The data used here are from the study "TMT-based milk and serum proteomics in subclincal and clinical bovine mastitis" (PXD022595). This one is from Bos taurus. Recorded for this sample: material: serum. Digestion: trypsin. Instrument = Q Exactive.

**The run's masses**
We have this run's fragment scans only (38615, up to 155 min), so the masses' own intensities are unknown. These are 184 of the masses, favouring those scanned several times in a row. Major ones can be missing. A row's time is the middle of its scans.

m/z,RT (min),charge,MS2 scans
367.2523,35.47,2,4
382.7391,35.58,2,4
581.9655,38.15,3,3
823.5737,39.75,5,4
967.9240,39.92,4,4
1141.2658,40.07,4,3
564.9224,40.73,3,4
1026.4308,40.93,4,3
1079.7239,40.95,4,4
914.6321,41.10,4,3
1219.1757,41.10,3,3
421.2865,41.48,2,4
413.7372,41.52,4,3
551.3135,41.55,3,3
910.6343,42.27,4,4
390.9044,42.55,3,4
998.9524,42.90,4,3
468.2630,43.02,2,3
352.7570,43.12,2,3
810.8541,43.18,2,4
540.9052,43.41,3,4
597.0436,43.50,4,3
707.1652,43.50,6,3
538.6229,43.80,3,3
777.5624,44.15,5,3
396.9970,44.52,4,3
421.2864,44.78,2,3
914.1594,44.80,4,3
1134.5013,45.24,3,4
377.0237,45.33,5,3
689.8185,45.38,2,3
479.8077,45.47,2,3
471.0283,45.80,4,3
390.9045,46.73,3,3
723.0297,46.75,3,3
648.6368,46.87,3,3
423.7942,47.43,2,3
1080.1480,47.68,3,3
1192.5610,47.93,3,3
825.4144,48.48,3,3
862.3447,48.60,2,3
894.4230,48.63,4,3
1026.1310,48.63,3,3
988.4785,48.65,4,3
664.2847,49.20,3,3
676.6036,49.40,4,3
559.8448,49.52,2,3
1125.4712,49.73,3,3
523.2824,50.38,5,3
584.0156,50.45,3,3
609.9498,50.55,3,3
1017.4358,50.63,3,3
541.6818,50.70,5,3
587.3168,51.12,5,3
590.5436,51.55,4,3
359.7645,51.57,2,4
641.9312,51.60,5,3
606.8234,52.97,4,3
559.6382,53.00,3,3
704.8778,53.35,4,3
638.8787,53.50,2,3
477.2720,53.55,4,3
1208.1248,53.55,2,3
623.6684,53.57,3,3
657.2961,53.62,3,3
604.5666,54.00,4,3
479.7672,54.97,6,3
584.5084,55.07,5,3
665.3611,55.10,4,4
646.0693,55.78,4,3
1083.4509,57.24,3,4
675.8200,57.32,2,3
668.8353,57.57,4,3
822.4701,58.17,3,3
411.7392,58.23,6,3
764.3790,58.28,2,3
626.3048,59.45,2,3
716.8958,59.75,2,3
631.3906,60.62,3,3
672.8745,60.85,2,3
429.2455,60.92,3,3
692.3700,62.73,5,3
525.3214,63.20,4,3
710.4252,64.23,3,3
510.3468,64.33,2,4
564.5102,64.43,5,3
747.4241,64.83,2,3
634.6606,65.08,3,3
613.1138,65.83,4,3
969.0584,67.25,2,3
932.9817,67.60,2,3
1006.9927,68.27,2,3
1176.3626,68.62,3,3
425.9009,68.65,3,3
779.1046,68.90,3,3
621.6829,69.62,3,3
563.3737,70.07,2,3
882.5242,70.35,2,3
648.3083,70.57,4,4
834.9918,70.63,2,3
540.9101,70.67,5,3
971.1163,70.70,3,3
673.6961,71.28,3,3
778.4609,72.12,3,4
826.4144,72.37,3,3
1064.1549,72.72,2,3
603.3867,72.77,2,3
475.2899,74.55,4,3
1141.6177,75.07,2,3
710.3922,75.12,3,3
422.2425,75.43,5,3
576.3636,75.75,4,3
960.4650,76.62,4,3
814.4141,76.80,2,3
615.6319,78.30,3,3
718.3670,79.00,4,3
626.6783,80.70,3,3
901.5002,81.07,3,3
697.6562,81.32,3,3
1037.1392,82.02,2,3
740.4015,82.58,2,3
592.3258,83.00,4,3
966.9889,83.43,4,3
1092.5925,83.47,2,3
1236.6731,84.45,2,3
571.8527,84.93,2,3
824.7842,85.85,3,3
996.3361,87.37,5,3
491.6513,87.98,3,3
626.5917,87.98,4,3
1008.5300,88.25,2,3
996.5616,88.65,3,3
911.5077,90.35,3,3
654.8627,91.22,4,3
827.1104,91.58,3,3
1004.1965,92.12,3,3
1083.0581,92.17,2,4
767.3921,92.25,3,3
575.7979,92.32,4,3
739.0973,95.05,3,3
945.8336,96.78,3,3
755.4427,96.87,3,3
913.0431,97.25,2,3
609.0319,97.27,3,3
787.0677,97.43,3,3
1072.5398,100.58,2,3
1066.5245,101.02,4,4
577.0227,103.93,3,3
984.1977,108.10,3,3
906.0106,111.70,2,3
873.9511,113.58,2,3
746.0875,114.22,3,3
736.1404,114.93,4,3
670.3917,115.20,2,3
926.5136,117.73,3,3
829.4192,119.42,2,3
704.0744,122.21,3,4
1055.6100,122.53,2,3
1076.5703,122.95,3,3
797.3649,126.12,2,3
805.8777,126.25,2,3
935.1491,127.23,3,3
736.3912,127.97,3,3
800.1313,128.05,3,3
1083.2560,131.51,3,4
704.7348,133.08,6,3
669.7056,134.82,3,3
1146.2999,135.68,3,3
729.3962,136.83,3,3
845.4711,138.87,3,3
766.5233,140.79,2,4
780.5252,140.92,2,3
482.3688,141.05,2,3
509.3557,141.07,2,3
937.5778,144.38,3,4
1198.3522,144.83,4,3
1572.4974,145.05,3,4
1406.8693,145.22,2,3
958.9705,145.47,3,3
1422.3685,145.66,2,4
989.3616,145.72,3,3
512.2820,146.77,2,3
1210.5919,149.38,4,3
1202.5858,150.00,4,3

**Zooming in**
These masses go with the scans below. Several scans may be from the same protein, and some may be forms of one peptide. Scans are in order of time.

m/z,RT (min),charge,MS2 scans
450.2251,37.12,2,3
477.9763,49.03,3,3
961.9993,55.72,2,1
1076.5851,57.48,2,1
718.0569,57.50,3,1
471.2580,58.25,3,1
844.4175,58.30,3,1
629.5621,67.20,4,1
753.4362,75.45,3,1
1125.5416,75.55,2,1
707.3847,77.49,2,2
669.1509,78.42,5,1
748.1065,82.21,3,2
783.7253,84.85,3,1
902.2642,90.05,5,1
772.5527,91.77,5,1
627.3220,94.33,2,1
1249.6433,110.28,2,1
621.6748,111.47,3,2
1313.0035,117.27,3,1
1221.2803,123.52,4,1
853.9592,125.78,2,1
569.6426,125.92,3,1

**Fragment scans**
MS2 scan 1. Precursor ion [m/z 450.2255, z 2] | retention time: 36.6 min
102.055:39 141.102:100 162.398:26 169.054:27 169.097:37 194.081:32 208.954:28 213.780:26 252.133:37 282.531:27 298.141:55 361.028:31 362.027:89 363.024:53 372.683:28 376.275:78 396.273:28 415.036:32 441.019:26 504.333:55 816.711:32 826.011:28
Best match: none found

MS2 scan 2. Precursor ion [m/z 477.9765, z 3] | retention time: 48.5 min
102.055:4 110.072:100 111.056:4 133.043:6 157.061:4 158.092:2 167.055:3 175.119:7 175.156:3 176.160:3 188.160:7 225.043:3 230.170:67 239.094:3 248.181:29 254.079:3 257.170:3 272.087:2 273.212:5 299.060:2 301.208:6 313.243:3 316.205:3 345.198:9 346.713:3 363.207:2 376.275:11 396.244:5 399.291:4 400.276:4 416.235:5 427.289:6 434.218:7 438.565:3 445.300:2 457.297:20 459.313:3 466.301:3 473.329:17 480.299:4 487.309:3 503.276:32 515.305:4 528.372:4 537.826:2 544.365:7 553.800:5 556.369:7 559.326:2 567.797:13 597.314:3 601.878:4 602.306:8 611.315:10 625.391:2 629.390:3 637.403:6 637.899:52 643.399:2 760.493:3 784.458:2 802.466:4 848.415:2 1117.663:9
Best match: [TMT6plex]-N[Deamidated]AVSK[TMT6plex]PK[TMT6plex]
Reliability: 65%
Protein: Ig mu chain C region (A0A3Q1M032), if the peptide is right
Ion assignments:
| m/z | ion |
|---|---|
| 230.170 | tag ion |
| 345.198 | b1 |
| 376.275 | y1 |
| 416.235 | b2 |
| 459.313 | y4++ |
| 473.329 | y2 |
| 480.299 | b5++ |
| 487.309 | a3 |
| 515.305 | b3 |
| 544.365 | y6++ |

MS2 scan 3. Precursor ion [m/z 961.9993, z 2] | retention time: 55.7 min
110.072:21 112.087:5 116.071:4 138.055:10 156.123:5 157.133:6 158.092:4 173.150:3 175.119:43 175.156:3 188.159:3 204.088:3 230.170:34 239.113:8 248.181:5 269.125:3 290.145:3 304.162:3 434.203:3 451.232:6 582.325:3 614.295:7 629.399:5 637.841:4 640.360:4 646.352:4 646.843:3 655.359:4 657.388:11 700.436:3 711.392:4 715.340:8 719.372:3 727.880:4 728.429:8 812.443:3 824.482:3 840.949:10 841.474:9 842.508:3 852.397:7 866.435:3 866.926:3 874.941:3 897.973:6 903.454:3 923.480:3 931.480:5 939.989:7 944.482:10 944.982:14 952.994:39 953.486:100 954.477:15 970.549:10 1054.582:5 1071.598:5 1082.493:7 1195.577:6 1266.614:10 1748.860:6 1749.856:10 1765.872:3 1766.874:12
Best match: QNGK[TMT6plex]ALETHTYFER
Reliability: 99%
Protein: Ig mu chain C region (A0A3Q1M032)
Ion assignments:
| m/z | ion |
|---|---|
| 110.072 | imm H |
| 112.087 | imm R-NH3 |
| 158.092 | y1-NH3 |
| 175.119 | y1 |
| 230.170 | tag ion |
| 239.113 | internal TH |
| 304.162 | y2 |
| 434.203 | y3-NH3 |
| 451.232 | y3 |
| 614.295 | y4 |
| 640.360 | b4-NH3 |
| 646.352 | b10-H2O++ |
| 646.843 | b10-NH3++ |
| 655.359 | b10++ |
| 657.388 | b4 |
| 700.436 | a5 |
| 711.392 | b5-NH3 |
| 715.340 | y5 |
| 727.880 | b11-H2O++ |
| 728.429 | b5 |
| 812.443 | y11++ |
| 824.482 | b6-NH3 |
| 840.949 | y12++ |
| 852.397 | y6 |
| 866.435 | b13-NH3++ |
| 874.941 | b13++ |
| 897.973 | y13++ |
| 952.994 | precursor-H2O++ |
| 953.486 | precursor-NH3++ |
| 970.549 | b7 |
| 1054.582 | b8-NH3 |
| 1071.598 | b8 |
| 1082.493 | y8 |
| 1195.577 | y9 |
| 1266.614 | y10 |
| 1748.860 | b13 |
| 1749.856 | b13 iso1 |

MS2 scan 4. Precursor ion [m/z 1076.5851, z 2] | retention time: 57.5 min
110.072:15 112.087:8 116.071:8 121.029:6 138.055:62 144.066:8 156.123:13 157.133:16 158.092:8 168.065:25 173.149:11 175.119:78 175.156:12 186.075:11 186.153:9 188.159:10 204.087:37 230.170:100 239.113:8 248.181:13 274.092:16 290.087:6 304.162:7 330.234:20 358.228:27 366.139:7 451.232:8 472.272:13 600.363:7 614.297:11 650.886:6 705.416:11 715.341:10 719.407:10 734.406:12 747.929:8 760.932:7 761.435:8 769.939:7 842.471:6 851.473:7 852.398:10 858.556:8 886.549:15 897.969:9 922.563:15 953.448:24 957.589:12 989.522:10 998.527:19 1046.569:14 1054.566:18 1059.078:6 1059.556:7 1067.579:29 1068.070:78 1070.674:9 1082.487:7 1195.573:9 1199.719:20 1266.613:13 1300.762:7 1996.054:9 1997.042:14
Against scan 3, the neutral mass is about 229.17 Da heavier. Recurring here: that scan's y3, y4, y5, y6, y8, y9, y10 and y13++. Shifted by that mass, divided by the ion's charge: that scan's b4 to 886.549, b5 to 957.589, b7 to 1199.719, b8 to 1300.762, b10++ to 769.939.
Best match: [TMT6plex]-QNGK[TMT6plex]ALETHTYFER
Reliability: 99%
Protein: Ig mu chain C region (A0A3Q1M032)
Ion assignments:
| m/z | ion |
|---|---|
| 110.072 | imm H |
| 112.087 | imm R-NH3 |
| 158.092 | y1-NH3 |
| 175.119 | y1 |
| 230.170 | tag ion |
| 239.113 | internal TH |
| 304.162 | y2 |
| 330.234 | a1 |
| 358.228 | b1 |
| 451.232 | y3 |
| 472.272 | b2 |
| 600.363 | b7++ |
| 614.297 | y4 |
| 650.886 | b8++ |
| 715.341 | y5 |
| 719.407 | b9++ |
| 760.932 | b10-H2O++ |
| 761.435 | b10-H2O++ iso1 |
| 769.939 | b10++ |
| 842.471 | b11-H2O++ |
| 851.473 | b11++ |
| 852.398 | y6 |
| 858.556 | a4 |
| 886.549 | b4 |
| 897.969 | y13++ |
| 953.448 | y7 |
| 957.589 | b5 |
| 989.522 | b13++ |
| 1067.579 | precursor-H2O++ |
| 1068.070 | precursor-NH3++ |
| 1070.674 | b6 |
| 1082.487 | y8 |
| 1195.573 | y9 |
| 1199.719 | b7 |
| 1266.613 | y10 |
| 1300.762 | b8 |

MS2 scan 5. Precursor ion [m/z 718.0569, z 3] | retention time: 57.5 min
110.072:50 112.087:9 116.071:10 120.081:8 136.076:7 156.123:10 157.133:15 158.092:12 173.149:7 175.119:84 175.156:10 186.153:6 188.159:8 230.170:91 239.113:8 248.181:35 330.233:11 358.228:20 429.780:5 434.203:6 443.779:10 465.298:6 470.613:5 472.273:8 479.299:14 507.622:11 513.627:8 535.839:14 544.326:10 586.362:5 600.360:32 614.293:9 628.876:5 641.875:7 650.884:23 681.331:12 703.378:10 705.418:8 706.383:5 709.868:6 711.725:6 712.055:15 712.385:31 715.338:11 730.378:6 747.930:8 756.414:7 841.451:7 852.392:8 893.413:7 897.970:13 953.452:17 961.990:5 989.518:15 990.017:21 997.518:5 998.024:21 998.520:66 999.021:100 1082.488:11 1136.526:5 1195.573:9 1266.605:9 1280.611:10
The same neutral mass as scan 4, at another charge and at about the same time. Shared peaks include that scan's y4, y5, y6, y7, y8, y9, y10 and y13++.
Best match: [TMT6plex]-QNGK[TMT6plex]ALETHTYFER
Reliability: 99%
Protein: Ig mu chain C region (A0A3Q1M032)
Ion assignments:
| m/z | ion |
|---|---|
| 110.072 | imm H |
| 112.087 | imm R-NH3 |
| 120.081 | imm F |
| 136.076 | imm Y |
| 158.092 | y1-NH3 |
| 175.119 | y1 |
| 230.170 | tag ion |
| 239.113 | internal TH |
| 330.233 | a1 |
| 358.228 | b1 |
| 434.203 | y3-NH3 |
| 443.779 | b4++ |
| 472.273 | b2 |
| 479.299 | b5++ |
| 535.839 | b6++ |
| 600.360 | b7++ |
| 614.293 | y4 |
| 641.875 | b8-H2O++ |
| 650.884 | b8++ |
| 712.055 | precursor-H2O+++ |
| 712.385 | precursor-NH3+++ |
| 715.338 | y5 |
| 852.392 | y6 |
| 897.970 | y13++ |
| 953.452 | y7 |
| 989.518 | b13++ |
| 990.017 | b13++ iso1 |
| 1082.488 | y8 |
| 1195.573 | y9 |
| 1266.605 | y10 |

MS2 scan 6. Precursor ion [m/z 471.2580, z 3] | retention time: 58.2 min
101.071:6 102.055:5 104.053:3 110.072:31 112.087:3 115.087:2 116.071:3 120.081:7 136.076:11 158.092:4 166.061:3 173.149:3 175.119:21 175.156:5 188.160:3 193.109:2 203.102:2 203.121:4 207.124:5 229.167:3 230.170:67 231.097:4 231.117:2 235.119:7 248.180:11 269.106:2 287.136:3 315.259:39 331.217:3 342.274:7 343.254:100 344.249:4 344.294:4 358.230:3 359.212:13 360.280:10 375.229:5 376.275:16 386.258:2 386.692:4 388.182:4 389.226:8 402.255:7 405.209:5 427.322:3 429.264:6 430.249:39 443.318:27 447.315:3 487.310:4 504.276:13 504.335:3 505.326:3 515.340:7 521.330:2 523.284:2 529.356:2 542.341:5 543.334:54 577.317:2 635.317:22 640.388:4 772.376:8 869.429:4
Best match: [TMT6plex]-EALPHMVTER
Reliability: 99%
Protein: Ig mu chain C region (A0A3Q1M032)
Ion assignments:
| m/z | ion |
|---|---|
| 102.055 | imm E |
| 104.053 | imm M |
| 110.072 | imm H |
| 112.087 | imm R-NH3 |
| 158.092 | y1-NH3 |
| 175.119 | y1 |
| 230.170 | tag ion |
| 287.136 | y2-NH3 |
| 331.217 | a1 |
| 359.212 | b1 |
| 386.692 | y6++ |
| 388.182 | y3-NH3 |
| 389.226 | b5++ |
| 402.255 | a2 |
| 405.209 | y3 |
| 430.249 | b2 |
| 504.276 | y4 |
| 515.340 | a3 |
| 543.334 | b3 |
| 635.317 | y5 |
| 640.388 | b4 |
| 772.376 | y6 |
| 869.429 | y7 |

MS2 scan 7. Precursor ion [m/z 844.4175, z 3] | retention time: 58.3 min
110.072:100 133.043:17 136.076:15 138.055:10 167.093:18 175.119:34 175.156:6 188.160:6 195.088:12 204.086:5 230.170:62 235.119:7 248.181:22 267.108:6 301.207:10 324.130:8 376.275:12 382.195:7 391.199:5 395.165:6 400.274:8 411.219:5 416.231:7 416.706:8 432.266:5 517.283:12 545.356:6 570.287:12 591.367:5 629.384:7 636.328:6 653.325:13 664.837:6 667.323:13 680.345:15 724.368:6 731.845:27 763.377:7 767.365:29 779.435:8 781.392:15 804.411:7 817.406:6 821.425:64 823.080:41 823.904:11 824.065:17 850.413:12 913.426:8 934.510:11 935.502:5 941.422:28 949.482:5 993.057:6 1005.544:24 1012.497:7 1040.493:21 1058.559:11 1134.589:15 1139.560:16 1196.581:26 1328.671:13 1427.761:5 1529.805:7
Best match: [TMT6plex]-GETYTC[Carbamidomethyl]VVGHEALPHM[Oxidation]VTER
Reliability: 90%
Protein: Ig mu chain C region (A0A3Q1M032)
Ion assignments:
| m/z | ion |
|---|---|
| 110.072 | imm H |
| 133.043 | imm C(cam) |
| 136.076 | imm Y |
| 175.119 | y1 |
| 230.170 | tag ion |
| 324.130 | internal GHE |
| 395.165 | internal GHEA |
| 416.231 | b2 |
| 517.283 | b3 |
| 667.323 | b10++ |
| 680.345 | b4 |
| 731.845 | b11++ |
| 763.377 | b5-H2O |
| 767.365 | b12++ |
| 781.392 | b5 |
| 821.425 | y7-CH4SO |
| 823.080 | precursor-CH4SO+++ |
| 823.904 | b13++ |
| 913.426 | a6 |
| 934.510 | y8-CH4SO |
| 941.422 | b6 |
| 1005.544 | y9-CH4SO |
| 1012.497 | a7 |
| 1040.493 | b7 |
| 1134.589 | y10-CH4SO |
| 1139.560 | b8 |
| 1196.581 | b9 |
| 1328.671 | y12-CH4SO |

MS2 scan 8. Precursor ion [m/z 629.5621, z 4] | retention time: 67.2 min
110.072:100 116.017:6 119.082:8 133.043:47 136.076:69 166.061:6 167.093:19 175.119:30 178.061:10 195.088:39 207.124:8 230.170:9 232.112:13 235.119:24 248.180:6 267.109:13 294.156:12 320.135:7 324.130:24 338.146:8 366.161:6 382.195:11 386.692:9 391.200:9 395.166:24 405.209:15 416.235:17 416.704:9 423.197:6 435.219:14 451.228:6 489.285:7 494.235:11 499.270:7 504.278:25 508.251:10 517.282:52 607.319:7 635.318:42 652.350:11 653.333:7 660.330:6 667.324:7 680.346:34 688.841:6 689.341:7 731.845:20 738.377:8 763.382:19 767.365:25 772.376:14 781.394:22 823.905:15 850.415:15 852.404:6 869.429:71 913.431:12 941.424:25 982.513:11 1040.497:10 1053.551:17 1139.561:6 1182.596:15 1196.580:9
Against scan 7, this peptide measures about 16.01 Da lighter. The peaks in common include scan 7's b7, b8, b9, b10++, b11++, b12++, b13++ and y1.
Best match: [TMT6plex]-GETYTC[Carbamidomethyl]VVGHEALPHMVTER
Reliability: 99%
Protein: Ig mu chain C region (A0A3Q1M032)
Ion assignments:
| m/z | ion |
|---|---|
| 110.072 | imm H |
| 133.043 | imm C(cam) |
| 136.076 | imm Y |
| 167.093 | internal GH-CO |
| 175.119 | y1 |
| 195.088 | internal GH |
| 207.124 | internal PH-CO |
| 230.170 | tag ion |
| 235.119 | internal PH |
| 267.109 | internal HE |
| 294.156 | internal VGH |
| 320.135 | internal HEA-H2O |
| 324.130 | internal GHE |
| 338.146 | internal HEA |
| 366.161 | internal PHM |
| 386.692 | y6++ |
| 395.166 | internal GHEA |
| 405.209 | y3 |
| 416.235 | b2 |
| 423.197 | internal VGHE |
| 435.219 | y7++ |
| 451.228 | internal HEAL |
| 489.285 | a3 |
| 499.270 | b3-H2O |
| 504.278 | y4 |
| 517.282 | b3 |
| 635.318 | y5 |
| 652.350 | a4 |
| 660.330 | y11++ |
| 667.324 | b10++ |
| 680.346 | b4 |
| 688.841 | y12++ |
| 689.341 | y12++ iso1 |
| 731.845 | b11++ |
| 738.377 | y13++ |
| 763.382 | b5-H2O |
| 767.365 | b12++ |
| 772.376 | y6 |
| 781.394 | b5 |
| 823.905 | b13++ |
| 852.404 | y7-NH3 |
| 869.429 | y7 |
| 913.431 | a6 |
| 941.424 | b6 |
| 982.513 | y8 |
| 1040.497 | b7 |
| 1053.551 | y9 |
| 1139.561 | b8 |
| 1182.596 | y10 |
| 1196.580 | b9 |

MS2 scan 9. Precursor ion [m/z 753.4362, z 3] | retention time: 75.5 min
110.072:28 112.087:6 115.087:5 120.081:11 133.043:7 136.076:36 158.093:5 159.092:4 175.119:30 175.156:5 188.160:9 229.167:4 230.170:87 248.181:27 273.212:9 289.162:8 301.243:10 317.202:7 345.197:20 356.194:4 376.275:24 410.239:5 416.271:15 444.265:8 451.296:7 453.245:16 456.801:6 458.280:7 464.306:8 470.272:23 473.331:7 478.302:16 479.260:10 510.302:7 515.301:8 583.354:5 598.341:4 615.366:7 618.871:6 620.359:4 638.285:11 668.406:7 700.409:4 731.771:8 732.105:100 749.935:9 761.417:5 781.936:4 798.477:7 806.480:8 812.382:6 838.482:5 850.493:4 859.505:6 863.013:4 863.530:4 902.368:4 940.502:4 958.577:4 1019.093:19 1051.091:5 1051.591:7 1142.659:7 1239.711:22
Best match: [TMT6plex]-DVAM[Oxidation]K[TMT6plex]PPSVYLLPPTR
Reliability: 99%
Protein: Ig mu chain C region (A0A3Q1M032)
Ion assignments:
| m/z | ion |
|---|---|
| 112.087 | imm R-NH3 |
| 136.076 | imm Y |
| 158.093 | y1-NH3 |
| 175.119 | y1 |
| 230.170 | tag ion |
| 317.202 | a1 |
| 345.197 | b1 |
| 356.194 | y3-NH3 |
| 416.271 | a2 |
| 444.265 | b2 |
| 453.245 | y4-NH3 |
| 470.272 | y4 |
| 510.302 | b5++ |
| 515.301 | b3 |
| 583.354 | y5 |
| 598.341 | b4-CH4SO |
| 620.359 | y11++ |
| 700.409 | b9++ |
| 732.105 | precursor-CH4SO+++ |
| 781.936 | b10++ |
| 838.482 | b11++ |
| 859.505 | y7 |
| 958.577 | y8 |
| 1142.659 | y10 |
| 1239.711 | y11 |

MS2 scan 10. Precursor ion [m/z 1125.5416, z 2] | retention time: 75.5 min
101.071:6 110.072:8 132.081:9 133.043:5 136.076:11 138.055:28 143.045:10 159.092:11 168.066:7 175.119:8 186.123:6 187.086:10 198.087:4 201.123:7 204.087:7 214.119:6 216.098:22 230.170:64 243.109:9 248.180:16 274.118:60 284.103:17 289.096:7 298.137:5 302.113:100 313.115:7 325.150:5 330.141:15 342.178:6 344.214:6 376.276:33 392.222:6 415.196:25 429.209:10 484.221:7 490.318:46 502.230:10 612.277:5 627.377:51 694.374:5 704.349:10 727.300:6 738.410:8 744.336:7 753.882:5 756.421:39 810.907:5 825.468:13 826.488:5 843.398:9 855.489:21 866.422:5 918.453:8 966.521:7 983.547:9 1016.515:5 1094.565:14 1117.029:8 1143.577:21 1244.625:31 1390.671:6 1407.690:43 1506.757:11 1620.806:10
Best match: DWLSQNVYTC[Carbamidomethyl]QVEHNK[TMT6plex]
Reliability: 99%
Protein: Ig mu chain C region (A0A3Q1M032)
Ion assignments:
| m/z | ion |
|---|---|
| 101.071 | imm Q |
| 110.072 | imm H |
| 133.043 | imm C(cam) |
| 136.076 | imm Y |
| 159.092 | imm W |
| 186.123 | internal NV-CO |
| 198.087 | internal SQ-H2O |
| 201.123 | internal LS |
| 214.119 | internal NV |
| 216.098 | internal SQ |
| 230.170 | tag ion |
| 243.109 | internal QN |
| 274.118 | a2 |
| 284.103 | b2-H2O |
| 289.096 | internal C[Carbamidomethyl]Q |
| 302.113 | b2 |
| 330.141 | internal SQN |
| 342.178 | internal QNV |
| 376.276 | y1 |
| 415.196 | b3 |
| 429.209 | internal SQNV |
| 484.221 | b4-H2O |
| 490.318 | y2 |
| 502.230 | b4 |
| 612.277 | b5-H2O |
| 627.377 | y3 |
| 704.349 | y9++ |
| 727.300 | b6-NH3 |
| 738.410 | y4-H2O |
| 744.336 | b6 |
| 753.882 | y10++ |
| 756.421 | y4 |
| 810.907 | y11++ |
| 843.398 | b7 |
| 855.489 | y5 |
| 866.422 | y12-NH3++ |
| 918.453 | y13++ |
| 966.521 | y6-NH3 |
| 983.547 | y6 |
| 1117.029 | precursor-NH3++ |
| 1143.577 | y7 |
| 1244.625 | y8 |
| 1390.671 | y9-NH3 |
| 1407.690 | y9 |
| 1506.757 | y10 |
| 1620.806 | y11 |

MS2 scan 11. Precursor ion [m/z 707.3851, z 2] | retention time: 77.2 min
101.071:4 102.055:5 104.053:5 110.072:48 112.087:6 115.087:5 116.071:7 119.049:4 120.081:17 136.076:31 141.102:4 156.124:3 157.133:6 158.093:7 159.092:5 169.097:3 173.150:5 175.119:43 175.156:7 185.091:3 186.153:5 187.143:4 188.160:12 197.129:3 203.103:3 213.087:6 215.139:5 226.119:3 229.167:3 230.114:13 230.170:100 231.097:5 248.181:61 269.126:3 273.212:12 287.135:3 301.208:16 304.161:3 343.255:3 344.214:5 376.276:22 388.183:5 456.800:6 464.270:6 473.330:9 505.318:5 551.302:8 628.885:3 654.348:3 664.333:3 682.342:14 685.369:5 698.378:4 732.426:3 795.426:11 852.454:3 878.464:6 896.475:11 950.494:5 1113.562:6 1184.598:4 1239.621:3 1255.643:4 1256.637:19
Best match: [TMT6plex]-AYSMLTITER
Reliability: 99%
Protein: Ig mu chain C region (A0A3Q1M032)
Ion assignments:
| m/z | ion |
|---|---|
| 102.055 | imm E |
| 104.053 | imm M |
| 112.087 | imm R-NH3 |
| 136.076 | imm Y |
| 158.093 | y1-NH3 |
| 175.119 | y1 |
| 230.170 | tag ion |
| 273.212 | a1 |
| 287.135 | y2-NH3 |
| 301.208 | b1 |
| 304.161 | y2 |
| 388.183 | y3-NH3 |
| 464.270 | b2 |
| 551.302 | b3 |
| 654.348 | a4 |
| 664.333 | b4-H2O |
| 682.342 | b4 |
| 698.378 | precursor-H2O++ |
| 732.426 | y6 |
| 795.426 | b5 |
| 878.464 | b6-H2O |
| 896.475 | b6 |
| 950.494 | y8 |
| 1113.562 | y9 |

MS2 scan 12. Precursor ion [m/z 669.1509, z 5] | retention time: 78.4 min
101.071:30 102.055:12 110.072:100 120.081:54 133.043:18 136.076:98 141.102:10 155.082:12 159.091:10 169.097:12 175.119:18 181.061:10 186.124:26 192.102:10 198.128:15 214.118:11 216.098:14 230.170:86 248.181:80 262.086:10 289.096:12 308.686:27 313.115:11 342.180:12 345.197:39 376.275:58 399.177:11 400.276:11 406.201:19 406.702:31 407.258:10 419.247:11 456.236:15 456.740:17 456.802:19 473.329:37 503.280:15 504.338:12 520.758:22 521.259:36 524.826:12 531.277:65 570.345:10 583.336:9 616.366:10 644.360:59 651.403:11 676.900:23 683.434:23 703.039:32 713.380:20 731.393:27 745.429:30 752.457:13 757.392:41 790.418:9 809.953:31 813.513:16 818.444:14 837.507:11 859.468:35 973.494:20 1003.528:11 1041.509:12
Best match: [TMT6plex]-DWLSQNVYTC[Carbamidomethyl]QVEHNK[TMT6plex]ETFQK[TMT6plex]
Reliability: 99%
Protein: Ig mu chain C region (A0A3Q1M032)
Ion assignments:
| m/z | ion |
|---|---|
| 101.071 | imm Q |
| 102.055 | imm E |
| 110.072 | imm H |
| 120.081 | imm F |
| 133.043 | imm C(cam) |
| 136.076 | imm Y |
| 159.091 | imm W |
| 186.124 | internal NV-CO |
| 214.118 | internal NV |
| 216.098 | internal SQ |
| 230.170 | tag ion |
| 262.086 | internal TC[Carbamidomethyl] |
| 289.096 | internal C[Carbamidomethyl]Q |
| 342.180 | internal QNV |
| 345.197 | b1 |
| 376.275 | y1 |
| 503.280 | a2 |
| 504.338 | y2 |
| 531.277 | b2 |
| 616.366 | a3 |
| 644.360 | b3 |
| 651.403 | y3 |
| 676.900 | y7++ |
| 703.039 | y13+++ |
| 713.380 | b4-H2O |
| 731.393 | b4 |
| 745.429 | y8++ |
| 752.457 | y4 |
| 757.392 | y14+++ |
| 790.418 | y15+++ |
| 809.953 | y9++ |
| 973.494 | b6 |
| 1003.528 | y12++ |

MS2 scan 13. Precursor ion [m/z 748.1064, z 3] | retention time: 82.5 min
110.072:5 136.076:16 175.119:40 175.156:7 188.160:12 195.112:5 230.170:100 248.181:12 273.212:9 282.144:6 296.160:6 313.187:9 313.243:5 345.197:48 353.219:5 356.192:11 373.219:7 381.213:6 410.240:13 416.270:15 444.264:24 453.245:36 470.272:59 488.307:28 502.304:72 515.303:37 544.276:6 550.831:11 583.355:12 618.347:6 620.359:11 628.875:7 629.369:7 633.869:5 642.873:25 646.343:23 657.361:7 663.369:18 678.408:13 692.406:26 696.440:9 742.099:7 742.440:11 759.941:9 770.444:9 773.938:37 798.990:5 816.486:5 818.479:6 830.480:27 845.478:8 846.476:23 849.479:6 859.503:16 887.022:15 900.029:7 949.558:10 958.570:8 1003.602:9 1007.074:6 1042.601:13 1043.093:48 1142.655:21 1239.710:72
Compared with scan 9, this peptide measures about 15.99 Da lighter. Recurring here: that scan's y1, y4, y5, y7, y8, y10, y11 and y11++. Shifted by that mass, divided by the ion's charge: scan 9's b5++ to 502.304, b9++ to 692.406, b10++ to 773.938, b11++ to 830.480.
Best match: [TMT6plex]-DVAMK[TMT6plex]PPSVYLLPPTR
Reliability: 99%
Protein: Ig mu chain C region (A0A3Q1M032)
Ion assignments:
| m/z | ion |
|---|---|
| 136.076 | imm Y |
| 175.119 | y1 |
| 195.112 | internal PP |
| 230.170 | tag ion |
| 282.144 | internal PPS |
| 296.160 | internal PPT |
| 345.197 | b1 |
| 356.192 | y3-NH3 |
| 373.219 | y3 |
| 381.213 | internal PPSV |
| 416.270 | a2 |
| 444.264 | b2 |
| 453.245 | y4-NH3 |
| 470.272 | y4 |
| 502.304 | b5++ |
| 515.303 | b3 |
| 544.276 | internal PPSVY |
| 550.831 | b6++ |
| 583.355 | y5 |
| 618.347 | a4 |
| 620.359 | y11++ |
| 633.869 | b8-H2O++ |
| 642.873 | b8++ |
| 646.343 | b4 |
| 657.361 | internal PPSVYL |
| 692.406 | b9++ |
| 696.440 | y6 |
| 742.099 | precursor-H2O+++ |
| 742.440 | precursor-H2O+++ iso1 |
| 773.938 | b10++ |
| 798.990 | y12++ |
| 830.480 | b11++ |
| 859.503 | y7 |
| 887.022 | b12++ |
| 900.029 | y14++ |
| 949.558 | y15++ |
| 958.570 | y8 |
| 1003.602 | b5 |
| 1142.655 | y10 |
| 1239.710 | y11 |

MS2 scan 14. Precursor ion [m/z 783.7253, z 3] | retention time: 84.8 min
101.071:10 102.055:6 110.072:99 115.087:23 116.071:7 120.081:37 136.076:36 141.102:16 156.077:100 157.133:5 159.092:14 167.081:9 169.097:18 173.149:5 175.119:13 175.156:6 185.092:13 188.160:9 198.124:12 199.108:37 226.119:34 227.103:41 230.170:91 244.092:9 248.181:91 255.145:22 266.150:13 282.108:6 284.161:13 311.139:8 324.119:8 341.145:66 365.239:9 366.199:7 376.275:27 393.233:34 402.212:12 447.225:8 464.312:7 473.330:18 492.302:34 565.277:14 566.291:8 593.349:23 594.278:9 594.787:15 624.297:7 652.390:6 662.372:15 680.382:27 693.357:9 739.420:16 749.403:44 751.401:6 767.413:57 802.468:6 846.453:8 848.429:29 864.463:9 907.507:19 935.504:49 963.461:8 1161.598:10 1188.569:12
Best match: [TMT6plex]-YVTSSPAPEPQDPSVYFVH
Reliability: 99%
Protein: Ig mu chain C region (A0A3Q1M032)
Ion assignments:
| m/z | ion |
|---|---|
| 101.071 | imm Q |
| 102.055 | imm E |
| 110.072 | imm H |
| 120.081 | imm F |
| 136.076 | imm Y |
| 141.102 | internal PA-CO |
| 156.077 | y1 |
| 167.081 | internal SP-H2O |
| 169.097 | internal PA |
| 185.092 | internal SP |
| 198.124 | internal PQ-CO |
| 199.108 | internal PE-CO |
| 226.119 | internal PQ |
| 227.103 | internal PE |
| 230.170 | tag ion |
| 244.092 | internal QD |
| 255.145 | y2 |
| 266.150 | internal PAP |
| 284.161 | internal PSV |
| 311.139 | internal YF |
| 341.145 | internal PQD |
| 365.239 | a1 |
| 393.233 | b1 |
| 402.212 | y3 |
| 447.225 | internal PSVY |
| 464.312 | a2 |
| 492.302 | b2 |
| 565.277 | y4 |
| 593.349 | b3 |
| 594.787 | y10++ |
| 624.297 | internal PQDPSV |
| 652.390 | a4 |
| 662.372 | b4-H2O |
| 680.382 | b4 |
| 693.357 | internal PSVYFV |
| 739.420 | a5 |
| 749.403 | b5-H2O |
| 767.413 | b5 |
| 846.453 | b6-H2O |
| 848.429 | y7 |
| 864.463 | b6 |
| 907.507 | a7 |
| 935.504 | b7 |
| 963.461 | y8 |
| 1161.598 | b9 |
| 1188.569 | y10 |

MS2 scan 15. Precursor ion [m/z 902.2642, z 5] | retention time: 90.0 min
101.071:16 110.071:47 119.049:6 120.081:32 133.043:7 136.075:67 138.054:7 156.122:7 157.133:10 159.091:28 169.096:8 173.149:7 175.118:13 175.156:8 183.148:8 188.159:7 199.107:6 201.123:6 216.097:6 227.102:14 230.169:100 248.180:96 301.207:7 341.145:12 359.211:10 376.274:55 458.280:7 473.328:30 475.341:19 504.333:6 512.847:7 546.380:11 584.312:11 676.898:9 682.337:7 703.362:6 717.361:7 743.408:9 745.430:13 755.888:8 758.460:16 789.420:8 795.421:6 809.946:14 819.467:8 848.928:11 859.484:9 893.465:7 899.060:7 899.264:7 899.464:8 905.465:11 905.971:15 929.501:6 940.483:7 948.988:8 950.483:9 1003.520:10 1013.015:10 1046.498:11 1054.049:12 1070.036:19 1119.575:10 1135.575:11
Compared with scan 12, this peptide measures about 1165.57 Da heavier. The peaks in common include scan 12's y1, y2, y7++, y8++, y9++ and y12++.
Best match: [TMT6plex]-AYSMLTITERDWLSQNVYTC[Carbamidomethyl]QVEHNK[TMT6plex]ETFQK[TMT6plex]
Reliability: 99%
Protein: Ig mu chain C region (A0A3Q1M032)
Ion assignments:
| m/z | ion |
|---|---|
| 101.071 | imm Q |
| 110.071 | imm H |
| 120.081 | imm F |
| 133.043 | imm C(cam) |
| 136.075 | imm Y |
| 159.091 | imm W |
| 201.123 | internal LS |
| 216.097 | internal SQ |
| 230.169 | tag ion |
| 301.207 | b1 |
| 376.274 | y1 |
| 504.333 | y2 |
| 676.898 | y7++ |
| 682.337 | b4 |
| 745.430 | y8++ |
| 755.888 | b11++ |
| 795.421 | b5 |
| 809.946 | y9++ |
| 848.928 | b12++ |
| 859.484 | y10++ |
| 905.465 | b13++ |
| 905.971 | b13++ iso1 |
| 940.483 | b14-NH3++ |
| 948.988 | b14++ |
| 1003.520 | y12++ |
| 1013.015 | b15++ |
| 1054.049 | y13++ |
| 1070.036 | b16++ |
| 1119.575 | b17++ |
| 1135.575 | y14++ |

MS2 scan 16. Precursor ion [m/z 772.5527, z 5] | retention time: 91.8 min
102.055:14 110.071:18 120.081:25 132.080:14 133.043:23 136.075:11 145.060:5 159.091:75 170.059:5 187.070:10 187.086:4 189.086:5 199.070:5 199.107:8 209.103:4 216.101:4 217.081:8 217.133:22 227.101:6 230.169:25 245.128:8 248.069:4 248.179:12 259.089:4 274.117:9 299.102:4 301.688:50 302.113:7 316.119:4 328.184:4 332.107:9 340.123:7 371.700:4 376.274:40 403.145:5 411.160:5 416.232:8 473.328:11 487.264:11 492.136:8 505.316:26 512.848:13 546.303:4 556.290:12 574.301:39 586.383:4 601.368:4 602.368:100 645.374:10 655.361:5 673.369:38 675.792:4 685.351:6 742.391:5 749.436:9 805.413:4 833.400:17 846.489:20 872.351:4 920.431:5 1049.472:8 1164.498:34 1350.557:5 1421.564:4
Best match: [TMT6plex]-GEASVC[Carbamidomethyl]SEDWESGEEFTC[Carbamidomethyl]TVAHSDLPFPEK[TMT6plex]
Reliability: 90%
Protein: Ig mu chain C region (A0A3Q1M032)
Ion assignments:
| m/z | ion |
|---|---|
| 102.055 | imm E |
| 110.071 | imm H |
| 120.081 | imm F |
| 133.043 | imm C(cam) |
| 145.060 | internal SG |
| 159.091 | imm W |
| 187.070 | internal GE |
| 189.086 | internal SE-CO |
| 199.070 | internal SE-H2O |
| 199.107 | internal PE-CO |
| 209.103 | internal AH |
| 217.081 | internal SE |
| 217.133 | internal PF-CO |
| 227.101 | internal PE |
| 230.169 | tag ion |
| 245.128 | internal PF |
| 248.069 | internal C[Carbamidomethyl]S |
| 259.089 | internal EE |
| 274.117 | internal DW-CO |
| 301.688 | y3++ |
| 302.113 | internal DW |
| 332.107 | internal SED |
| 340.123 | internal HSD |
| 376.274 | y1 |
| 403.145 | internal ESGE |
| 411.160 | internal AHSD |
| 416.232 | b2 |
| 487.264 | b3 |
| 492.136 | internal C[Carbamidomethyl]SED |
| 505.316 | y2 |
| 546.303 | a4 |
| 556.290 | b4-H2O |
| 574.301 | b4 |
| 602.368 | y3 |
| 645.374 | a5 |
| 655.361 | b5-H2O |
| 673.369 | b5 |
| 749.436 | y4 |
| 833.400 | b6 |
| 846.489 | y5 |
| 920.431 | b7 |
| 1049.472 | b8 |
| 1164.498 | b9 |

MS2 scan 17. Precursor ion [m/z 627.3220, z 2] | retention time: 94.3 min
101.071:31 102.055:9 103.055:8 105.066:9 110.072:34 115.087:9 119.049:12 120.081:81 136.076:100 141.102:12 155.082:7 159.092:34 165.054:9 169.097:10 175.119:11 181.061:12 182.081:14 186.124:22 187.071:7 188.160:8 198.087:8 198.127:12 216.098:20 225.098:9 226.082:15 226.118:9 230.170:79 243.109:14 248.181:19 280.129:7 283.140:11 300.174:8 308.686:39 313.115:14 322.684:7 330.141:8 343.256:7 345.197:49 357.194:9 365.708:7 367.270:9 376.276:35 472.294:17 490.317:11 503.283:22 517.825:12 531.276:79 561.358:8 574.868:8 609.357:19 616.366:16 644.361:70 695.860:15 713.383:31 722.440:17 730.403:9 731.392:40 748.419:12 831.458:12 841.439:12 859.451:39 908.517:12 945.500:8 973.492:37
Against scan 12, this peptide measures about 2088.09 Da lighter. The peaks in common include scan 12's b1, b2, b3, b4 and b6.
Best match: [TMT6plex]-DWLSQNVY
Reliability: 99%
Protein: Ig mu chain C region (A0A3Q1M032)
Ion assignments:
| m/z | ion |
|---|---|
| 101.071 | imm Q |
| 136.076 | imm Y |
| 159.092 | imm W |
| 182.081 | y1 |
| 198.087 | internal SQ-H2O |
| 216.098 | internal SQ |
| 230.170 | tag ion |
| 243.109 | internal QN |
| 330.141 | internal SQN |
| 345.197 | b1 |
| 503.283 | a2 |
| 531.276 | b2 |
| 616.366 | a3 |
| 644.361 | b3 |
| 713.383 | b4-H2O |
| 731.392 | b4 |
| 831.458 | a5 |
| 841.439 | b5-H2O |
| 859.451 | b5 |
| 945.500 | a6 |
| 973.492 | b6 |

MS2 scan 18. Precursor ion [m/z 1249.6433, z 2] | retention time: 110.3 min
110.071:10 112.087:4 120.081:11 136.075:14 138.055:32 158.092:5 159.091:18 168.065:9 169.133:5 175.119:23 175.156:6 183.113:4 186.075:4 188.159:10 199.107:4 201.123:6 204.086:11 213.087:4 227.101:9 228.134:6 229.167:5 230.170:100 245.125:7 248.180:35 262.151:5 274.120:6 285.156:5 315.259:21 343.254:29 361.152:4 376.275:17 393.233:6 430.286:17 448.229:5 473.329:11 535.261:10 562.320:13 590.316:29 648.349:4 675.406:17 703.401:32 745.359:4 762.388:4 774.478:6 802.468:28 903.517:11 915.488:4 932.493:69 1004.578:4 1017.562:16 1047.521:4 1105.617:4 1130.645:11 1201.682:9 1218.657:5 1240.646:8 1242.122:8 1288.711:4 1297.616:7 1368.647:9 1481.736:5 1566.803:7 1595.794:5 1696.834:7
Best match: [TMT6plex]-LSC[Carbamidomethyl]LVTNLASYDGLNISWSR
Reliability: 99%
Protein: Ig mu chain C region (A0A3Q1M032)
Ion assignments:
| m/z | ion |
|---|---|
| 112.087 | imm R-NH3 |
| 136.075 | imm Y |
| 158.092 | y1-NH3 |
| 159.091 | imm W |
| 175.119 | y1 |
| 183.113 | internal VT-H2O |
| 201.123 | internal VT |
| 228.134 | internal NL |
| 230.170 | tag ion |
| 245.125 | y2-NH3 |
| 262.151 | y2 |
| 274.120 | internal C[Carbamidomethyl]L |
| 285.156 | internal GLN |
| 315.259 | a1 |
| 343.254 | b1 |
| 361.152 | internal SC[Carbamidomethyl]L |
| 430.286 | b2 |
| 448.229 | y3 |
| 535.261 | y4 |
| 562.320 | a3 |
| 590.316 | b3 |
| 648.349 | y5 |
| 675.406 | a4 |
| 703.401 | b4 |
| 745.359 | y6-NH3 |
| 762.388 | y6 |
| 774.478 | a5 |
| 802.468 | b5 |
| 903.517 | b6 |
| 932.493 | y8 |
| 1017.562 | b7 |
| 1047.521 | y9 |
| 1130.645 | b8 |
| 1201.682 | b9 |
| 1240.646 | precursor-H2O++ |
| 1288.711 | b10 |
| 1297.616 | y11 |
| 1368.647 | y12 |
| 1481.736 | y13 |
| 1566.803 | b12 |
| 1696.834 | y15 |

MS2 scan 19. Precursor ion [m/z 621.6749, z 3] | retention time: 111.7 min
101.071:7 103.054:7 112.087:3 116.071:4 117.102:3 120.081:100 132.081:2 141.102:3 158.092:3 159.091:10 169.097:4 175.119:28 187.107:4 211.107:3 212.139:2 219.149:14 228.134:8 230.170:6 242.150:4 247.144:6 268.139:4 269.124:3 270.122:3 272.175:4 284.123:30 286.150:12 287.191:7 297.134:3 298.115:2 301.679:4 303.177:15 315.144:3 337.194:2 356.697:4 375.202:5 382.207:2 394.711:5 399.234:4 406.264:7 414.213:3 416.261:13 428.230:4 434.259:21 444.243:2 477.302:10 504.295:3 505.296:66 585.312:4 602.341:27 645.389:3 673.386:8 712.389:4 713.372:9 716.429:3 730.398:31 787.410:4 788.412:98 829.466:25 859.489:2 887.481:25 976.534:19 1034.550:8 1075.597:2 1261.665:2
Best match: [TMT6plex]-GFAPADVFVQWLQR
Reliability: 99%
Protein: Ig mu chain C region (A0A3Q1M032)
Ion assignments:
| m/z | ion |
|---|---|
| 101.071 | imm Q |
| 112.087 | imm R-NH3 |
| 120.081 | imm F |
| 141.102 | internal AP-CO |
| 158.092 | y1-NH3 |
| 159.091 | imm W |
| 169.097 | internal AP |
| 175.119 | y1 |
| 219.149 | internal VF-CO |
| 228.134 | internal VQ |
| 230.170 | tag ion |
| 242.150 | internal LQ |
| 247.144 | internal VF |
| 284.123 | internal PAD |
| 286.150 | y2-NH3 |
| 287.191 | b1 |
| 303.177 | y2 |
| 315.144 | internal QW |
| 375.202 | internal FVQ |
| 399.234 | y3-NH3 |
| 406.264 | a2 |
| 414.213 | internal VQW |
| 416.261 | y3 |
| 428.230 | internal QWL |
| 434.259 | b2 |
| 477.302 | a3 |
| 505.296 | b3 |
| 585.312 | y4-NH3 |
| 645.389 | a5 |
| 673.386 | b5 |
| 713.372 | y5-NH3 |
| 730.398 | y5 |
| 788.412 | b6 |
| 829.466 | y6 |
| 859.489 | a7 |
| 887.481 | b7 |
| 976.534 | y7 |
| 1034.550 | b8 |
| 1075.597 | y8 |
| 1261.665 | b10 |

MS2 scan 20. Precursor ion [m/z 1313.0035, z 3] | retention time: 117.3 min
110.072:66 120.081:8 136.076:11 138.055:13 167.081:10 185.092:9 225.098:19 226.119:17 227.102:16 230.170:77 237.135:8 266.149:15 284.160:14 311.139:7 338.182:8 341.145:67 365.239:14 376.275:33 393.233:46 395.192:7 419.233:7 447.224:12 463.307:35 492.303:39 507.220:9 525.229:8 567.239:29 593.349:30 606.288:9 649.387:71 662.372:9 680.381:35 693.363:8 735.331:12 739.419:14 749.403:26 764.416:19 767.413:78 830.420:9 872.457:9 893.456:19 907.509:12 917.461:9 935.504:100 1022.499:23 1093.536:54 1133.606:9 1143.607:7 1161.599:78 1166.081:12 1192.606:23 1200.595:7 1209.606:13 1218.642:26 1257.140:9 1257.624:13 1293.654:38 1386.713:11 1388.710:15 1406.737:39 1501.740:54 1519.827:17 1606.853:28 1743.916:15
Against scan 14, the neutral mass is about 1587.83 Da heavier. The peaks in common include that scan's b1, b2, b3, b4, b5, b7 and b9. Moved by the same mass, divided by the ion's charge: scan 14's y1 to 1743.916 (y13 here), y10++ to 1388.710 (y22++ here).
Best match: [TMT6plex]-YVTSSPAPEPQDPSVYFVHSILTVAEEDWSK[TMT6plex]
Reliability: 99%
Protein: Ig mu chain C region (A0A3Q1M032)
Ion assignments:
| m/z | ion |
|---|---|
| 110.072 | imm H |
| 120.081 | imm F |
| 136.076 | imm Y |
| 167.081 | internal SP-H2O |
| 185.092 | internal SP |
| 225.098 | internal HS |
| 226.119 | internal PQ |
| 227.102 | internal PE |
| 230.170 | tag ion |
| 237.135 | internal VH |
| 266.149 | internal PAP |
| 284.160 | internal PSV |
| 311.139 | internal YF |
| 338.182 | internal HSI |
| 341.145 | internal PQD |
| 365.239 | a1 |
| 376.275 | y1 |
| 393.233 | b1 |
| 395.192 | internal PAPE |
| 447.224 | internal PSVY |
| 463.307 | y2 |
| 492.303 | b2 |
| 525.229 | internal PQDPS |
| 567.239 | internal PEPQD |
| 593.349 | b3 |
| 649.387 | y3 |
| 662.372 | b4-H2O |
| 680.381 | b4 |
| 693.363 | internal PSVYFV |
| 739.419 | a5 |
| 749.403 | b5-H2O |
| 764.416 | y4 |
| 767.413 | b5 |
| 872.457 | y13++ |
| 893.456 | y5 |
| 907.509 | a7 |
| 935.504 | b7 |
| 1022.499 | y6 |
| 1093.536 | y7 |
| 1133.606 | a9 |
| 1161.599 | b9 |
| 1166.081 | b19++ |
| 1192.606 | y8 |
| 1200.595 | b20-H2O++ |
| 1218.642 | y19++ |
| 1257.140 | b21-H2O++ |
| 1257.624 | b21-NH3++ |
| 1293.654 | y9 |
| 1386.713 | b11 |
| 1388.710 | y22++ |
| 1406.737 | y10 |
| 1501.740 | b12 |
| 1519.827 | y11 |
| 1606.853 | y12 |
| 1743.916 | y13 |

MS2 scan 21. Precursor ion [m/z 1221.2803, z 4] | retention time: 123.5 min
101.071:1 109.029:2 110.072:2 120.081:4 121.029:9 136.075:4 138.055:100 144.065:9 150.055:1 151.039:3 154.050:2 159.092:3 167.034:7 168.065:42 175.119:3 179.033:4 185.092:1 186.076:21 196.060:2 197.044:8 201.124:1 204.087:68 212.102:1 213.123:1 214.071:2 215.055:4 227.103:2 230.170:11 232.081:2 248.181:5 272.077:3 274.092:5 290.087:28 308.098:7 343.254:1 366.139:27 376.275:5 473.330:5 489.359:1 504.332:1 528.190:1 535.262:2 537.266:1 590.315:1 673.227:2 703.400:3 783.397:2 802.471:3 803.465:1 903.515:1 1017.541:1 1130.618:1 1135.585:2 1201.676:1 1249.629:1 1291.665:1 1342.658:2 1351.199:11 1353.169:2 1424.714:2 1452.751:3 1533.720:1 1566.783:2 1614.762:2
Best match: [TMT6plex]-LSC[Carbamidomethyl]LVTNLASYDGLN[Glycan:HexNAc4Hex6NeuAc1NeuGc1]ISWSR as its M+1 isotope
Reliability: 90%
Protein: Ig mu chain C region (A0A3Q1M032)
Ion assignments:
| m/z | ion |
|---|---|
| 136.075 | imm Y |
| 138.055 | ox HexNAc fragment |
| 144.065 | ox HexNAc fragment |
| 159.092 | imm W |
| 168.065 | ox HexNAc-2H2O |
| 175.119 | y1 |
| 186.076 | ox HexNAc-H2O |
| 201.124 | internal VT |
| 204.087 | ox HexNAc |
| 230.170 | tag ion |
| 274.092 | ox NeuAc-H2O |
| 290.087 | ox NeuGc-H2O |
| 308.098 | ox NeuGc |
| 343.254 | b1 |
| 366.139 | ox HexHexNAc |
| 528.190 | ox Hex2HexNAc |
| 535.262 | y4 |
| 590.315 | b3 |
| 703.400 | b4 |
| 802.471 | b5 |
| 903.515 | b6 |
| 1201.676 | b9 |
| 1351.199 | Y1++ |
| 1566.783 | b12 |
| 1614.762 | Y4++ |

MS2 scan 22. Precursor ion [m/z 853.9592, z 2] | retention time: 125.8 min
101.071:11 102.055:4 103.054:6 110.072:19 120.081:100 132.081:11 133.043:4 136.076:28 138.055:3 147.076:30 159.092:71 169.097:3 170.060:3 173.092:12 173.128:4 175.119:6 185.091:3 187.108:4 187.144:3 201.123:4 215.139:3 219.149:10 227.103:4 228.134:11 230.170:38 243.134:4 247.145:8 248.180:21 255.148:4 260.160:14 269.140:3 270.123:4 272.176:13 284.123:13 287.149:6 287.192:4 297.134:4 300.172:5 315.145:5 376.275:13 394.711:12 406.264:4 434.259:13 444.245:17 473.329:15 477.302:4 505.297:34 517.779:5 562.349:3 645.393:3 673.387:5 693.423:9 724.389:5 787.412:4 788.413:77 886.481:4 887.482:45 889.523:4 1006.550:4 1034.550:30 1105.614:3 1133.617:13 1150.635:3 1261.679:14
Against scan 19, this peptide measures about 156.10 Da lighter. The peaks in common include scan 19's b1, b2, b3, b5, b6, b7, b8 and b10. Shifted by that mass: scan 19's y2 to 147.076 (y1 here), y3 to 260.160 (y2 here).
Best match: [TMT6plex]-GFAPADVFVQWLQ
Reliability: 99%
Protein: Ig mu chain C region (A0A3Q1M032)
Ion assignments:
| m/z | ion |
|---|---|
| 101.071 | imm Q |
| 120.081 | imm F |
| 147.076 | y1 |
| 159.092 | imm W |
| 169.097 | internal AP |
| 219.149 | internal VF-CO |
| 228.134 | internal VQ |
| 230.170 | tag ion |
| 243.134 | y2-NH3 |
| 247.145 | internal VF |
| 260.160 | y2 |
| 272.176 | internal WL-CO |
| 284.123 | internal PAD |
| 287.149 | internal QW-CO |
| 287.192 | b1 |
| 300.172 | internal WL |
| 315.145 | internal QW |
| 406.264 | a2 |
| 434.259 | b2 |
| 477.302 | a3 |
| 505.297 | b3 |
| 645.393 | a5 |
| 673.387 | b5 |
| 788.413 | b6 |
| 887.482 | b7 |
| 1006.550 | a8 |
| 1034.550 | b8 |
| 1133.617 | b9 |
| 1261.679 | b10 |

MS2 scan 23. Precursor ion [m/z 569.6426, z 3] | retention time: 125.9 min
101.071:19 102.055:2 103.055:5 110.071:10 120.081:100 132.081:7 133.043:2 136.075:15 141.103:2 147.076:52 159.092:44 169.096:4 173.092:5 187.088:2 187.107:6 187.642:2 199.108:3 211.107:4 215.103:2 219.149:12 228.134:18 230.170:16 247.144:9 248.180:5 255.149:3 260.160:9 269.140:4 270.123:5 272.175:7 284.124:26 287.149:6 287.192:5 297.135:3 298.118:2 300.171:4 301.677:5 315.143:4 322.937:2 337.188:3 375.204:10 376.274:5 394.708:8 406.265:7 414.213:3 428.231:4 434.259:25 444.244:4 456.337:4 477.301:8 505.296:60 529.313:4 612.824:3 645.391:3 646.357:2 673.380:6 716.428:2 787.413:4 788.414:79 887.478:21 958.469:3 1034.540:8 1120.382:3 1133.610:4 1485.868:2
Same neutral mass as scan 22, at another charge and at about the same time. The peaks in common include scan 22's b3, b5, b6, b7, b8, b9, y1 and y2.
Best match: [TMT6plex]-GFAPADVFVQWLQ
Reliability: 99%
Protein: Ig mu chain C region (A0A3Q1M032)
Ion assignments:
| m/z | ion |
|---|---|
| 101.071 | imm Q |
| 120.081 | imm F |
| 141.103 | internal AP-CO |
| 147.076 | y1 |
| 159.092 | imm W |
| 169.096 | internal AP |
| 187.107 | internal DV-CO |
| 215.103 | internal DV |
| 219.149 | internal VF-CO |
| 228.134 | internal VQ |
| 230.170 | tag ion |
| 247.144 | internal VF |
| 260.160 | y2 |
| 272.175 | internal WL-CO |
| 284.124 | internal PAD |
| 287.149 | internal QW-CO |
| 287.192 | b1 |
| 300.171 | internal WL |
| 315.143 | internal QW |
| 375.204 | internal FVQ |
| 406.265 | a2 |
| 414.213 | internal VQW |
| 428.231 | y3-H2O |
| 434.259 | b2 |
| 477.301 | a3 |
| 505.296 | b3 |
| 645.391 | a5 |
| 673.380 | b5 |
| 788.414 | b6 |
| 887.478 | b7 |
| 1034.540 | b8 |
| 1133.610 | b9 |

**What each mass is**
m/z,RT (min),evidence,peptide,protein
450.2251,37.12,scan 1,not assigned,-
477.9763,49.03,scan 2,[TMT6plex]-N[Deamidated]AVSK[TMT6plex]PK[TMT6plex] (uncertain),"Ig mu chain C region (A0A3Q1M032), if the peptide is right"
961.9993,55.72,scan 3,QNGK[TMT6plex]ALETHTYFER,Ig mu chain C region (A0A3Q1M032)
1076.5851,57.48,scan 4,[TMT6plex]-QNGK[TMT6plex]ALETHTYFER,Ig mu chain C region (A0A3Q1M032)
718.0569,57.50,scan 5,[TMT6plex]-QNGK[TMT6plex]ALETHTYFER,Ig mu chain C region (A0A3Q1M032)
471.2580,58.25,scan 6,[TMT6plex]-EALPHMVTER,Ig mu chain C region (A0A3Q1M032)
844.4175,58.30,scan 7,[TMT6plex]-GETYTC[Carbamidomethyl]VVGHEALPHM[Oxidation]VTER,Ig mu chain C region (A0A3Q1M032)
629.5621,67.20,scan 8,[TMT6plex]-GETYTC[Carbamidomethyl]VVGHEALPHMVTER,Ig mu chain C region (A0A3Q1M032)
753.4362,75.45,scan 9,[TMT6plex]-DVAM[Oxidation]K[TMT6plex]PPSVYLLPPTR,Ig mu chain C region (A0A3Q1M032)
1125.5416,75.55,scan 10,DWLSQNVYTC[Carbamidomethyl]QVEHNK[TMT6plex],Ig mu chain C region (A0A3Q1M032)
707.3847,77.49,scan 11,[TMT6plex]-AYSMLTITER,Ig mu chain C region (A0A3Q1M032)
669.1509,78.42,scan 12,[TMT6plex]-DWLSQNVYTC[Carbamidomethyl]QVEHNK[TMT6plex]ETFQK[TMT6plex],Ig mu chain C region (A0A3Q1M032)
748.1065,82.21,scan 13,[TMT6plex]-DVAMK[TMT6plex]PPSVYLLPPTR,Ig mu chain C region (A0A3Q1M032)
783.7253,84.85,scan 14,[TMT6plex]-YVTSSPAPEPQDPSVYFVH,Ig mu chain C region (A0A3Q1M032)
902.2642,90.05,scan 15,[TMT6plex]-AYSMLTITERDWLSQNVYTC[Carbamidomethyl]QVEHNK[TMT6plex]ETFQK[TMT6plex],Ig mu chain C region (A0A3Q1M032)
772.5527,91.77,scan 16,[TMT6plex]-GEASVC[Carbamidomethyl]SEDWESGEEFTC[Carbamidomethyl]TVAHSDLPFPEK[TMT6plex],Ig mu chain C region (A0A3Q1M032)
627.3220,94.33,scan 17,[TMT6plex]-DWLSQNVY,Ig mu chain C region (A0A3Q1M032)
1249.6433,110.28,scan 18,[TMT6plex]-LSC[Carbamidomethyl]LVTNLASYDGLNISWSR,Ig mu chain C region (A0A3Q1M032)
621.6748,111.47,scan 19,[TMT6plex]-GFAPADVFVQWLQR,Ig mu chain C region (A0A3Q1M032)
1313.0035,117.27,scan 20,[TMT6plex]-YVTSSPAPEPQDPSVYFVHSILTVAEEDWSK[TMT6plex],Ig mu chain C region (A0A3Q1M032)
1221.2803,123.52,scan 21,[TMT6plex]-LSC[Carbamidomethyl]LVTNLASYDGLN[Glycan:HexNAc4Hex6NeuAc1NeuGc1]ISWSR as its M+1 isotope,Ig mu chain C region (A0A3Q1M032)
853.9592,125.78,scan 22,[TMT6plex]-GFAPADVFVQWLQ,Ig mu chain C region (A0A3Q1M032)
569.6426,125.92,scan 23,[TMT6plex]-GFAPADVFVQWLQ,Ig mu chain C region (A0A3Q1M032)

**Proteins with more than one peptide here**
- Scans 3, 4, 5, 6, 7, 8, 9, 10, 11, 12, 13, 14, 15, 16, 17, 18, 19, 20, 21, 22 and 23: 15 peptides of Ig mu chain C region (A0A3Q1M032). These scans cover residues 229-259, 293-326, 336-365, 373-388, 405-418 and 427-477 of its 503 residues. Scan 2 may belong here too.